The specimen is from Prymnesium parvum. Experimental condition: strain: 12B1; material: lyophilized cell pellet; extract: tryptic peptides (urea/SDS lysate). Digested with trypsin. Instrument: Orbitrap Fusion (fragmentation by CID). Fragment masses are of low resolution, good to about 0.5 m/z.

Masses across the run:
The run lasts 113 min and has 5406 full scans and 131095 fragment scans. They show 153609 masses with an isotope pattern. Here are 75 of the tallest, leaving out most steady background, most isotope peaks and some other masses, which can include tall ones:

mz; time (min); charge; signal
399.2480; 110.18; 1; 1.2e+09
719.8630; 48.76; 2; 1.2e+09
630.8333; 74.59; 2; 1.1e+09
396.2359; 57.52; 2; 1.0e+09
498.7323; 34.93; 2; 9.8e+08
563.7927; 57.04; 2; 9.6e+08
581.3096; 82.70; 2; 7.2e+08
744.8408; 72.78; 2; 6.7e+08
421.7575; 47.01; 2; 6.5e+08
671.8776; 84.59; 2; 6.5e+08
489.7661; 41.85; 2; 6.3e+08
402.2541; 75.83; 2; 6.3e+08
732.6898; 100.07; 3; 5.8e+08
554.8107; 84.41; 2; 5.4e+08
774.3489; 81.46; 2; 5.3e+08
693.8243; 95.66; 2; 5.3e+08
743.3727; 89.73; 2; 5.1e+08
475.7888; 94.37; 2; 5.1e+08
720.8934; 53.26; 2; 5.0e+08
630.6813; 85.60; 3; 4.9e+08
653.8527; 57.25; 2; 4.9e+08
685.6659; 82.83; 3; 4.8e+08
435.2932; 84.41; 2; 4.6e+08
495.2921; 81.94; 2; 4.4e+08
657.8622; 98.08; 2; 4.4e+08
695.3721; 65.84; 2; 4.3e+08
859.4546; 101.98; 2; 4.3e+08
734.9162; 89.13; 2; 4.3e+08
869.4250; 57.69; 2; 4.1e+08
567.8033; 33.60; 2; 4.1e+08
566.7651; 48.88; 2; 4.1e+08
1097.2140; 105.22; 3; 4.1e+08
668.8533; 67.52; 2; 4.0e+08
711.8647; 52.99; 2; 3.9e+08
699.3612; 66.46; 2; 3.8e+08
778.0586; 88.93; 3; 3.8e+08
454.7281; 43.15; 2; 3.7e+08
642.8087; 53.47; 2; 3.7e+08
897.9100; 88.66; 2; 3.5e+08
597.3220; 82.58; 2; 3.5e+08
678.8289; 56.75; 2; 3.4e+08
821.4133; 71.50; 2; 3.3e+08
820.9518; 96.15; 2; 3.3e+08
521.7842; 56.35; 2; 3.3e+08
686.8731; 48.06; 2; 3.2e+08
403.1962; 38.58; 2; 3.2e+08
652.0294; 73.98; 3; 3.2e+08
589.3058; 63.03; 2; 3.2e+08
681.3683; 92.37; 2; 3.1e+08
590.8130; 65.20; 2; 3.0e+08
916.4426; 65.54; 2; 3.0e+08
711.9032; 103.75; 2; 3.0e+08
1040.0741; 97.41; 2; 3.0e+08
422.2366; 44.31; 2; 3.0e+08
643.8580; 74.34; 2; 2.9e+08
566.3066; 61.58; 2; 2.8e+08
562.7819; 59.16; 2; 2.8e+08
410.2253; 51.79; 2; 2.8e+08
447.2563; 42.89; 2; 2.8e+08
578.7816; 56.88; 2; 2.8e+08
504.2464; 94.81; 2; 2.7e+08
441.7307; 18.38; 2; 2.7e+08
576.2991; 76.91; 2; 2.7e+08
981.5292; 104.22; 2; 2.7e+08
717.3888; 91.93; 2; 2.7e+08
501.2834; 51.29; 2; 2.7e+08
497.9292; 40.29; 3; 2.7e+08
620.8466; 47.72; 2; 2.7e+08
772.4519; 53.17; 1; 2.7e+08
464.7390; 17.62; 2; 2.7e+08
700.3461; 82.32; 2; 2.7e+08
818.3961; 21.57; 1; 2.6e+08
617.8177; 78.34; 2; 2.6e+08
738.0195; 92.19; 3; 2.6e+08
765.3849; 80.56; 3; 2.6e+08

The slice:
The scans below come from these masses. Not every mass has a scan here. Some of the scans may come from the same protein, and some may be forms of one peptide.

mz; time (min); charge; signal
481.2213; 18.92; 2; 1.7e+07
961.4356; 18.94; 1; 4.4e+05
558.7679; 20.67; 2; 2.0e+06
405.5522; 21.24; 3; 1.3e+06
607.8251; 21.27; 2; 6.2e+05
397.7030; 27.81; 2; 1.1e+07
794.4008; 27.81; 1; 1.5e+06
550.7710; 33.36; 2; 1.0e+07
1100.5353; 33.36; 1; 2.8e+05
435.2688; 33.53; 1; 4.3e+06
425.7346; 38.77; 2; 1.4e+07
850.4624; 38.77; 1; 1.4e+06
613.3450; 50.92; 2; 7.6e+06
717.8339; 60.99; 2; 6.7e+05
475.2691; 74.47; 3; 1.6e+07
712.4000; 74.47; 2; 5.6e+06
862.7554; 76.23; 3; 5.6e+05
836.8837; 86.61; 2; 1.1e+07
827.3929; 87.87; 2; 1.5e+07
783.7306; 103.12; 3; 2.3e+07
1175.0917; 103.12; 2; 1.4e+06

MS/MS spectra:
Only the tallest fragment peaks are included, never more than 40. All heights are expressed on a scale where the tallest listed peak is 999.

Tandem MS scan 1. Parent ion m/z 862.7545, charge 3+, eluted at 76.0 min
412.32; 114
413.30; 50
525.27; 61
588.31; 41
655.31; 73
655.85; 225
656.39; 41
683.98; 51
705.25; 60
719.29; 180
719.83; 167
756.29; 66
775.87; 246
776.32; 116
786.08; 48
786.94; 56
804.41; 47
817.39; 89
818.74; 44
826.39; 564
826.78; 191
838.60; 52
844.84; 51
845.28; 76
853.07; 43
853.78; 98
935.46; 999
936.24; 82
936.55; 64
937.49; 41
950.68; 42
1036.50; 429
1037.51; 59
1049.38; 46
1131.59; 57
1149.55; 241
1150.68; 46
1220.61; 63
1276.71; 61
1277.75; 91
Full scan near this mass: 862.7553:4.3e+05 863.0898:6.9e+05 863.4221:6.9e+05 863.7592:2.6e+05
Peak assignments:
935.46 → y8
1036.50 → y9 +T
1149.55 → y10 +L
1277.75 → y12 +GA
1049.38 → b10
525.27 → b10++
655.31 → b12++ +IM(ox)
683.98 → b13++ +G
719.29 → b14++ +A
775.87 → b15++ +L
826.39 → b16++ +T
1131.59 → y10-H2O
412.32 → b8-H2O++
817.39 → b16-H2O++
1037.51 → y9 M+1
1150.68 → y10 M+1
Peptide matches:
#1 LVAYHEAGHAIM(ox)GALTPDYDQVAK (0.90)
From: AAA+ ATPase domain-containing protein (AB1Y20_006266, A0AB34J1D8)

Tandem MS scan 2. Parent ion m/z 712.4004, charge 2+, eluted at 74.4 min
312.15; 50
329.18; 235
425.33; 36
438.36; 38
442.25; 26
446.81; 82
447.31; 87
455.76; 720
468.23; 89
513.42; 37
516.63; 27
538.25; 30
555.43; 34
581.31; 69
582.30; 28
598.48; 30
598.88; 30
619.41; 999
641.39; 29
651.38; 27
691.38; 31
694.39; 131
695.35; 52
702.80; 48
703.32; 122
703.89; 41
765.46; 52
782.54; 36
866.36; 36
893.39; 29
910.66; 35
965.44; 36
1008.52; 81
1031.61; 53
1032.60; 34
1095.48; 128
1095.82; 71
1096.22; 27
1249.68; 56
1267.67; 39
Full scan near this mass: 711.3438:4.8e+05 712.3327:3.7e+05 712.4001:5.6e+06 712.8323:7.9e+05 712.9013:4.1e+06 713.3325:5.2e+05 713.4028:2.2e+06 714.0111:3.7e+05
Peak assignments:
329.18 → y3 +PGR
598.48 → y5 +LR
782.54 → y7 +AL
910.66 → y8 +Q
455.76 → y8++
513.42 → y9++ +D
619.41 → y11++ +VL
1095.48 → b10
1249.68 → b12 +PG
312.15 → y3-NH3
468.23 → y4-NH3
581.31 → y5-NH3
694.39 → y6-NH3
765.46 → y7-NH3
1008.52 → y9-NH3
703.32 → parent-H2O++
582.30 → y5-NH3 M+1
Peptide matches:
#1 ADVLDQALLRPGR (0.99)
From: AAA+ ATPase domain-containing protein (AB1Y20_006266, A0AB34J1D8)

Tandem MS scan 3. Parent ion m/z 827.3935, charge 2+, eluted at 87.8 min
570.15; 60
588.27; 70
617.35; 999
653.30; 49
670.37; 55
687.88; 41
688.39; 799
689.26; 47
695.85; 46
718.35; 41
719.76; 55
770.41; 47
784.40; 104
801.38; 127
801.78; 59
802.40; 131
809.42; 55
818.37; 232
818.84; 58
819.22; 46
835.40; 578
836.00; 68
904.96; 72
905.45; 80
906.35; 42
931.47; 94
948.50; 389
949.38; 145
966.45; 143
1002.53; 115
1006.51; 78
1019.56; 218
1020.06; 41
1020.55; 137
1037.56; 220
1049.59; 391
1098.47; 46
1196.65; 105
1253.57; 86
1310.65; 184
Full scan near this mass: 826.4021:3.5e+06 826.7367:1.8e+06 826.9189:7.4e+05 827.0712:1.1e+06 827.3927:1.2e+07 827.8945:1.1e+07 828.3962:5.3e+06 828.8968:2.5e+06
Peak assignments:
617.35 → y5
688.39 → y6 +A
835.40 → y7 +F
948.50 → y8 +L
1049.59 → y9 +T
1196.65 → y10 +F
1253.57 → y11 +G
1310.65 → y12 +G
966.45 → b10
1037.56 → b11 +A
670.37 → y6-H2O
931.47 → y8-NH3
588.27 → b7-NH3
801.38 → b9-H2O
802.40 → b9-NH3
1019.56 → b11-H2O
949.38 → y8 M+1
Peptide matches:
#1 TNGAGGFTLFAPSEER (0.99)
From: AAA+ ATPase domain-containing protein (AB1Y20_006266, A0AB34J1D8)

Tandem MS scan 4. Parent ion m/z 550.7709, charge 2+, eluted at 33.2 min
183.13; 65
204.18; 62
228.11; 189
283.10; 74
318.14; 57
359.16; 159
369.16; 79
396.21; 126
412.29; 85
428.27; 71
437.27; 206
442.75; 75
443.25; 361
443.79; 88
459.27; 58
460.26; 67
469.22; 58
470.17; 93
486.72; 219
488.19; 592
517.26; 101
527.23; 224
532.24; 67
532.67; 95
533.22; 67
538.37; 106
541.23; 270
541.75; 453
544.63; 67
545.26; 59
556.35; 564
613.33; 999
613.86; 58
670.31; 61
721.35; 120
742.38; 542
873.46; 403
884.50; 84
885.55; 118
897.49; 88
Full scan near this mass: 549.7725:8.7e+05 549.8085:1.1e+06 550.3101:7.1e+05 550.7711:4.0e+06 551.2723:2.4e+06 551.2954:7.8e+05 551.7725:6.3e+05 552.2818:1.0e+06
Peak assignments:
204.18 → y2 +GK
459.27 → y5 +PGT
556.35 → y6 +P
613.33 → y7 +G
742.38 → y8 +E
873.46 → y9 +M
437.27 → y9++
486.72 → y10++ +V
228.11 → b3 +GAV
359.16 → b4 +M
488.19 → b5 +E
545.26 → b6 +G
897.49 → b10
538.37 → y6-H2O
428.27 → y9-H2O++
470.17 → b5-H2O
527.23 → b6-H2O
721.35 → b8-H2O
460.26 → a5
517.26 → a6
541.75 → parent-H2O++
Peptide matches:
#1 GAVMEGPPGTGK (0.99)
From: AAA+ ATPase domain-containing protein (AB1Y20_006266, A0AB34J1D8)

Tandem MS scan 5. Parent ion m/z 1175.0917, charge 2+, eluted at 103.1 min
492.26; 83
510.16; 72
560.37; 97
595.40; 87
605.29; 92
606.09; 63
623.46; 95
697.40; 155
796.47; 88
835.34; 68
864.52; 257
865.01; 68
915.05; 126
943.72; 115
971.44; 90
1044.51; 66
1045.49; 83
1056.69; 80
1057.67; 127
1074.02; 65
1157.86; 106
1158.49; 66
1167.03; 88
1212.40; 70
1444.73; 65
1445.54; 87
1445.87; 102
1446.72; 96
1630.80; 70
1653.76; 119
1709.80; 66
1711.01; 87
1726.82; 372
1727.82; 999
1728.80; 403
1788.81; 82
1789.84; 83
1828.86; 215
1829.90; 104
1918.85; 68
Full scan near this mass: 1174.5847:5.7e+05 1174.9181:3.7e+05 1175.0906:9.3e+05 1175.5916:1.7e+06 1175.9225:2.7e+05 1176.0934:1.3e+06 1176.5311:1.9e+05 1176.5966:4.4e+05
Peak assignments:
560.37 → y5
697.40 → y6 +H
796.47 → y7 +V
943.72 → y8 +F
1056.69 → y9 +L
1444.73 → y13
1726.82 → y16 +PAN
971.44 → y18++ +IT
1044.51 → y19++ +F
623.46 → b6
1709.80 → y16-NH3
605.29 → b6-H2O
1045.49 → b11-H2O
595.40 → a6
Peptide matches:
#1 GFGFITPANGTDDLFVHQTAIK (0.90)
From: CSD domain-containing protein (AB1Y20_005265, A0AB34J5C2)

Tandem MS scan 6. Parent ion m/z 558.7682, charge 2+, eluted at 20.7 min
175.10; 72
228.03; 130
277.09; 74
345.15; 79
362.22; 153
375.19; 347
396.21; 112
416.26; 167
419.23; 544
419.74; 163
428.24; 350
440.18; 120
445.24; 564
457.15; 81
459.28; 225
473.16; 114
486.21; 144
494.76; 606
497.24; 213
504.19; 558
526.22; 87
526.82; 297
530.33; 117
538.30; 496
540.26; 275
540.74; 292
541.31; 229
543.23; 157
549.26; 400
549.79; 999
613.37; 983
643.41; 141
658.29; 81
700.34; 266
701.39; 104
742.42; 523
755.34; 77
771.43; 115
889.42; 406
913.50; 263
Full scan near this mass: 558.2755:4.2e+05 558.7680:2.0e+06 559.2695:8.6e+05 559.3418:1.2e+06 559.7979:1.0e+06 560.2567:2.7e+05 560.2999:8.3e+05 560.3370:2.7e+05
Compared with scan 4, the neutral mass is about 15.99 Da heavier. Shared peaks include that scan's b3, y5, y7 and y8. Shifted by that mass, divided by the ion's charge: that scan's b4 to 375.19, b5 to 504.19, b10 to 913.50, y9 to 889.42, y9++ to 445.24.
Peak assignments:
362.22 → y4
459.28 → y5 +P
613.37 → y7 +GP
742.42 → y8 +E
889.42 → y9 +M(ox)
445.24 → y9++
494.76 → y10++ +V
530.33 → y11++ +A
228.03 → b3 +GAV
375.19 → b4 +M(ox)
504.19 → b5 +E
658.29 → b7 +GP
755.34 → b8 +P
913.50 → b10 +GT
345.15 → y4-NH3
486.21 → b5-H2O
543.23 → b6-H2O
549.79 → parent-H2O++
Peptide matches:
#1 GAVM(ox)EGPPGTGK (0.99)
From: AAA+ ATPase domain-containing protein (AB1Y20_006266, A0AB34J1D8)

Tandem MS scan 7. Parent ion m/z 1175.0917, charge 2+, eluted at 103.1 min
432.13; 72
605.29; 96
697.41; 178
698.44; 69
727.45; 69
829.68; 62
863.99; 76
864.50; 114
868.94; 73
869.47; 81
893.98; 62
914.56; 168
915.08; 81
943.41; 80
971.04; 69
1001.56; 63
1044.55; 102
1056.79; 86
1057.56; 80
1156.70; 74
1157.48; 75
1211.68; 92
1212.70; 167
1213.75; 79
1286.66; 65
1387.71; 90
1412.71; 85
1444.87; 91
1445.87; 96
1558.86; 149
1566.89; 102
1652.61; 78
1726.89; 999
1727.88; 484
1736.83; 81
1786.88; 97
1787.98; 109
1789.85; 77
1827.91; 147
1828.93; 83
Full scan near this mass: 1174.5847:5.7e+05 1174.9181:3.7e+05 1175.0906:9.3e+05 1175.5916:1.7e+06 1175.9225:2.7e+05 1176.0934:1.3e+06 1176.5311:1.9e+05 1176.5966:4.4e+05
Same precursor as scan 5 and at about the same time. The peaks in common include that scan's y6, y8, y9, y13, y16, y18++ and y19++.
Peak assignments:
432.13 → y4
697.41 → y6 +HQ
943.41 → y8 +FV
1056.79 → y9 +L
1286.66 → y11 +DD
1387.71 → y12 +T
1444.87 → y13 +G
1558.86 → y14 +N
1726.89 → y16 +PA
863.99 → y16++
1827.91 → y17 +T
914.56 → y17++
971.04 → y18++ +I
1044.55 → y19++ +F
1652.61 → b16
1789.85 → b17 +H
605.29 → b6-H2O
698.44 → y6 M+1
1445.87 → y13 M+1
1727.88 → y16 M+1
1828.93 → y17 M+1
Peptide matches:
#1 GFGFITPANGTDDLFVHQTAIK (0.99)
From: CSD domain-containing protein (AB1Y20_005265, A0AB34J5C2)

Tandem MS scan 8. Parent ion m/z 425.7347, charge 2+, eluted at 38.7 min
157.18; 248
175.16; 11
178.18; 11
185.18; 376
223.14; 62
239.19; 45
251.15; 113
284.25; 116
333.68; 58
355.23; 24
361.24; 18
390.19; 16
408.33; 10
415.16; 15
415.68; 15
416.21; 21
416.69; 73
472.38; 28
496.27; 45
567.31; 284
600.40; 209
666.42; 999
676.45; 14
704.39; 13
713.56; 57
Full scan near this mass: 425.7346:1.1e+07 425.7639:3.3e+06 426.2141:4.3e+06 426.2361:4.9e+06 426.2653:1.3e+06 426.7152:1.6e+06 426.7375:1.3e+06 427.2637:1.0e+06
Peak assignments:
496.27 → y4
567.31 → y5 +A
666.42 → y6 +V
333.68 → y6++
185.18 → b2 +AL
284.25 → b3 +V
355.23 → b4 +A
704.39 → b7 +DAY
157.18 → a2
416.69 → parent-H2O++
Peptide matches:
#1 ALVADAYK (0.99)
From: AAA+ ATPase domain-containing protein (AB1Y20_006266, A0AB34J1D8)

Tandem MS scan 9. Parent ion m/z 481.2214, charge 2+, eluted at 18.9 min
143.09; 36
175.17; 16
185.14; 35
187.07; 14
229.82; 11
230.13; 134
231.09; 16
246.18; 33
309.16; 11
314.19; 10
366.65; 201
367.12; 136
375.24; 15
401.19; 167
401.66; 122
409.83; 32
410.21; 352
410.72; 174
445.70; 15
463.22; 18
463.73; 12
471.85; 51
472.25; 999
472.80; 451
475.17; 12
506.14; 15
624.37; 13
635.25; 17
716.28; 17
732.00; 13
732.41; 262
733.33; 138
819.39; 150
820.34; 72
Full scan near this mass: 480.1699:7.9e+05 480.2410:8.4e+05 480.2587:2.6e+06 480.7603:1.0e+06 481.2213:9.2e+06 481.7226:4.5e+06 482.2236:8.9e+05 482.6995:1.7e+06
Peak assignments:
175.17 → y1 +R
246.18 → y2 +A
375.24 → y3 +E
732.41 → y6 +PEM
366.65 → y6++
819.39 → y7 +S
410.21 → y7++
143.09 → b2 +AA
230.13 → b3 +S
716.28 → b7
401.19 → y7-H2O++
472.25 → parent-H2O++
733.33 → y6 M+1
820.34 → y7 M+1
Peptide matches:
#1 AASPEMEAR (0.99)
From: AAA+ ATPase domain-containing protein (AB1Y20_006266, A0AB34J1D8)

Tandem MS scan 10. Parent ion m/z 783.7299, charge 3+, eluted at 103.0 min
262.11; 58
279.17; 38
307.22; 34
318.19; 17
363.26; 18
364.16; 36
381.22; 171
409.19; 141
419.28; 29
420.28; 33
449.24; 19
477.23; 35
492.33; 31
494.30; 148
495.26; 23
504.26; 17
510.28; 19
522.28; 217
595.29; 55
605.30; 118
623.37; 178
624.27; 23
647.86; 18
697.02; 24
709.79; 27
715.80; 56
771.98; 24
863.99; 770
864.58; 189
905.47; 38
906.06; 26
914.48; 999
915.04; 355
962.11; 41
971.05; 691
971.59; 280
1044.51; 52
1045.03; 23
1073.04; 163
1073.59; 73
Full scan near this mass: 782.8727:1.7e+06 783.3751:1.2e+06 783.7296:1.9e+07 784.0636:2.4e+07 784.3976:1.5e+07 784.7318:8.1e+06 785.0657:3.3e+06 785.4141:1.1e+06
Same neutral mass as scan 5, at another charge and at about the same time. Shared peaks include scan 5's b6, y18++ and y19++.
Peak assignments:
863.99 → y16++
914.48 → y17++ +T
971.05 → y18++ +I
1044.51 → y19++ +F
1073.04 → y20++ +G
262.11 → b3 +GFG
409.19 → b4 +F
522.28 → b5 +I
623.37 → b6 +T
905.47 → b9 +PAN
962.11 → y18-H2O++
605.30 → b6-H2O
381.22 → a4
494.30 → a5
595.29 → a6
624.27 → b6 M+1
Peptide matches:
#1 GFGFITPANGTDDLFVHQTAIK (0.90)
From: CSD domain-containing protein (AB1Y20_005265, A0AB34J5C2)

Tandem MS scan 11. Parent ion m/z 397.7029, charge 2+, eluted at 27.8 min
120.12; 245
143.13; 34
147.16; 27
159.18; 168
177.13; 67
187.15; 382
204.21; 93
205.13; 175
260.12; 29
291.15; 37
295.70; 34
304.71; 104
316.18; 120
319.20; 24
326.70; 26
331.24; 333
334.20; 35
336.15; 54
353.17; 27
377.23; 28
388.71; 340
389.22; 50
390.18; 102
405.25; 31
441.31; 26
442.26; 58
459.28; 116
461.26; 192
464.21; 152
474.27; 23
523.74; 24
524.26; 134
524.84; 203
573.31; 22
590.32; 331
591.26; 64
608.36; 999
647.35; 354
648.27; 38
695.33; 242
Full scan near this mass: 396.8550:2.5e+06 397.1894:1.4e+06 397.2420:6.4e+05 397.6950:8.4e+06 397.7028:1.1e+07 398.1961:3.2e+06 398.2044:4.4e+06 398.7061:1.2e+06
Peak assignments:
147.16 → y1 +K
204.21 → y2 +G
319.20 → y3 +D
390.18 → y4 +A
461.26 → y5 +A
608.36 → y6 +F
304.71 → y6++
695.33 → y7 +S
187.15 → b2 +VS
334.20 → b3 +F
405.25 → b4 +A
648.27 → b7 +ADG
316.18 → b3-H2O
573.31 → b6-H2O
159.18 → a2
377.23 → a4
388.71 → parent-H2O++
120.12 → imm(F)
Peptide matches:
#1 VSFAADGK (0.99)
From: AAA+ ATPase domain-containing protein (AB1Y20_006266, A0AB34J1D8)

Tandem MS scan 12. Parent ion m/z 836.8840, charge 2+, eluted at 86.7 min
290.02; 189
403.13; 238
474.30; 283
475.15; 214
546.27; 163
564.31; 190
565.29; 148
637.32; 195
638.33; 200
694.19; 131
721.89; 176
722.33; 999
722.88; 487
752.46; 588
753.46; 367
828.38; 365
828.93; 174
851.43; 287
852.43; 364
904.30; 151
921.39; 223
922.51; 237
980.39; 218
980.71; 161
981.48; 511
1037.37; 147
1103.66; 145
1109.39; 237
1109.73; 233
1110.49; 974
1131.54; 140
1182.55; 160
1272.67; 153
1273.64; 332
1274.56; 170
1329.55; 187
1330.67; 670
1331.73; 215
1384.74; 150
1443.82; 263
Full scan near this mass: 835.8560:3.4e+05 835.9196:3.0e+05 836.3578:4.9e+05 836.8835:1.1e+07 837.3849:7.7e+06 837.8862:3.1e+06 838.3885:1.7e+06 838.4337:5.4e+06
Peak assignments:
290.02 → y2 +DR
403.13 → y3 +I
474.30 → y4 +A
637.32 → y5 +Y
752.46 → y6 +D
851.43 → y7 +V
980.39 → y8 +E
1109.39 → y9 +E
1272.67 → y10 +Y
1329.55 → y11 +G
722.33 → y12++ +I
564.31 → b5
921.39 → b8 +EEV
546.27 → b5-H2O
753.46 → y6 M+1
Peptide matches:
#1 TEIGYEEVDYAIDR (0.99)
From: AAA+ ATPase domain-containing protein (AB1Y20_006266, A0AB34J1D8)

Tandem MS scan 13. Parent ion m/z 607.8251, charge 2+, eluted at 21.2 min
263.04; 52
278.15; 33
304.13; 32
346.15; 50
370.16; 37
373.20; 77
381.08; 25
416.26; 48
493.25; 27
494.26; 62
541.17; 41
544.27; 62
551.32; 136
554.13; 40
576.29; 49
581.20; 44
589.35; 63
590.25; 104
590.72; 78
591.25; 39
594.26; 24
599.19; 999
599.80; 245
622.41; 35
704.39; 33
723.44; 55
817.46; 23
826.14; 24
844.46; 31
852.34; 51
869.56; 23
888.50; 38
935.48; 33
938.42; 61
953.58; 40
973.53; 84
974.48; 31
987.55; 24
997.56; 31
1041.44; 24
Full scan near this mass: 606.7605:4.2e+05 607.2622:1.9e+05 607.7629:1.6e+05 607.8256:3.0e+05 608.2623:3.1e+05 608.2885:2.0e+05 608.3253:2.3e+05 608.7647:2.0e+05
Peak assignments:
346.15 → y3 +GNR
589.35 → y5 +KD
704.39 → y6 +D
817.46 → y7 +I
888.50 → y8 +A
987.55 → y9 +V
869.56 → b8
493.25 → b5-H2O
852.34 → b8-NH3
370.16 → a4
599.19 → parent-H2O++
599.80 → parent-NH3++
Peptide matches:
#1 QVVAIDKDGNR (0.99)
From: AAA+ ATPase domain-containing protein (AB1Y20_006266, A0AB34J1D8)

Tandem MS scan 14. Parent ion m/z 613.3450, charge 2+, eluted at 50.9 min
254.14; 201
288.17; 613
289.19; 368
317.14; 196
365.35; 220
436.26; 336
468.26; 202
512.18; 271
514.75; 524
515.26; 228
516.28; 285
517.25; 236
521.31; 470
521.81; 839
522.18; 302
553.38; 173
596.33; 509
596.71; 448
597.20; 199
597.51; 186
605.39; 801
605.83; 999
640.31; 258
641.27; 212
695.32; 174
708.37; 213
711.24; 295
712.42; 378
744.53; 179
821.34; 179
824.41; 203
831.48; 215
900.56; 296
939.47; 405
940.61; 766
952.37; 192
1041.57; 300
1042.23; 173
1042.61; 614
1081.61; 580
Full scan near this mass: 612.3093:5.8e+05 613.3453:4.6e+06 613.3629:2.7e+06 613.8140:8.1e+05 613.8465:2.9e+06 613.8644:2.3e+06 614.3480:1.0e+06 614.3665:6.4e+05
Peak assignments:
288.17 → y2 +LR
516.28 → y4 +LD
596.33 → b6
Peptide matches:
#1 GKPLAENLDLR (0.65)
From: AAA+ ATPase domain-containing protein (AB1Y20_006266, A0AB34J1D8), if the peptide is right

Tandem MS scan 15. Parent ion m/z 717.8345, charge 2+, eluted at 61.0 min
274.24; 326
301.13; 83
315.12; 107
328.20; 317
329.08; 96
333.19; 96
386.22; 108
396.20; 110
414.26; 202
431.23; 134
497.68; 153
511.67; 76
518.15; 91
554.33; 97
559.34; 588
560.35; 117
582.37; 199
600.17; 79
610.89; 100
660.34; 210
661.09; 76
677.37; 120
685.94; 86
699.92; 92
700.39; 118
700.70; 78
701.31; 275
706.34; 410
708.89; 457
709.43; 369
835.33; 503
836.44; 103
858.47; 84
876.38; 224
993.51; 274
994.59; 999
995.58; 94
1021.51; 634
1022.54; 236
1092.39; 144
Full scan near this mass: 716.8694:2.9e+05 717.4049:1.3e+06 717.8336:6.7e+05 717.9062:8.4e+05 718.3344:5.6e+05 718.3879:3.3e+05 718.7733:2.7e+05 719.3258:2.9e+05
Peak assignments:
333.19 → y3 +GTR
559.34 → y5 +PE
706.34 → y6 +M(ox)
835.33 → y7 +E
1021.51 → y8 +W
511.67 → y8++
1092.39 → y9 +A
414.26 → b5
600.17 → b6 +W
876.38 → b8 +EM(ox)
396.20 → b5-H2O
582.37 → b6-H2O
858.47 → b8-H2O
386.22 → a5
315.12 → a4 or y3-H2O
708.89 → parent-H2O++
560.35 → y5 M+1
836.44 → y7 M+1
1022.54 → y8 M+1
Peptide matches:
#1 LGATAWEM(ox)PEGTR (0.99)
From: AAA+ ATPase domain-containing protein (AB1Y20_006266, A0AB34J1D8)

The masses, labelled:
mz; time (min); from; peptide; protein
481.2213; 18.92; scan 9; AASPEMEAR; AAA+ ATPase domain-containing protein (A0AB34J1D8)
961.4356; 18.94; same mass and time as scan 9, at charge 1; AASPEMEAR; AAA+ ATPase domain-containing protein (A0AB34J1D8)
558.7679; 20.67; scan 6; GAVM(ox)EGPPGTGK; AAA+ ATPase domain-containing protein (A0AB34J1D8)
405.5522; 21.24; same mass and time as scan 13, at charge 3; QVVAIDKDGNR; AAA+ ATPase domain-containing protein (A0AB34J1D8)
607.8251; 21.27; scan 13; QVVAIDKDGNR; AAA+ ATPase domain-containing protein (A0AB34J1D8)
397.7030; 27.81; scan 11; VSFAADGK; AAA+ ATPase domain-containing protein (A0AB34J1D8)
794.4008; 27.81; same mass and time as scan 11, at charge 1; VSFAADGK; AAA+ ATPase domain-containing protein (A0AB34J1D8)
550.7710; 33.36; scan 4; GAVMEGPPGTGK; AAA+ ATPase domain-containing protein (A0AB34J1D8)
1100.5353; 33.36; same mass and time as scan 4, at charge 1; GAVMEGPPGTGK; AAA+ ATPase domain-containing protein (A0AB34J1D8)
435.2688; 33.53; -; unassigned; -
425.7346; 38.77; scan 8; ALVADAYK; AAA+ ATPase domain-containing protein (A0AB34J1D8)
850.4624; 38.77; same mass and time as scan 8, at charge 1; ALVADAYK; AAA+ ATPase domain-containing protein (A0AB34J1D8)
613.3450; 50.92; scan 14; GKPLAENLDLR (uncertain); AAA+ ATPase domain-containing protein (A0AB34J1D8), if the peptide is right
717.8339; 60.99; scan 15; LGATAWEM(ox)PEGTR; AAA+ ATPase domain-containing protein (A0AB34J1D8)
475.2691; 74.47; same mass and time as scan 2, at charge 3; ADVLDQALLRPGR; AAA+ ATPase domain-containing protein (A0AB34J1D8)
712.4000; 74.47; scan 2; ADVLDQALLRPGR; AAA+ ATPase domain-containing protein (A0AB34J1D8)
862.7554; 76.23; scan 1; LVAYHEAGHAIM(ox)GALTPDYDQVAK; AAA+ ATPase domain-containing protein (A0AB34J1D8)
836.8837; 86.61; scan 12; TEIGYEEVDYAIDR; AAA+ ATPase domain-containing protein (A0AB34J1D8)
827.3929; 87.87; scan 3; TNGAGGFTLFAPSEER; AAA+ ATPase domain-containing protein (A0AB34J1D8)
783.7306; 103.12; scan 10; GFGFITPANGTDDLFVHQTAIK; CSD domain-containing protein (A0AB34J5C2)
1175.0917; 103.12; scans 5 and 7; GFGFITPANGTDDLFVHQTAIK; CSD domain-containing protein (A0AB34J5C2)

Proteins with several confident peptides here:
- Scans 1, 2, 3, 4, 6, 8, 9, 11, 12, 13 and 15: 10 peptides of AAA+ ATPase domain-containing protein (AB1Y20_006266, A0AB34J1D8). These scans cover residues 86-104, 235-246, 351-363, 429-442, 461-484, 491-506, 569-581, 587-595 and 602-609 of its 667 residues. Scan 14 may belong here too.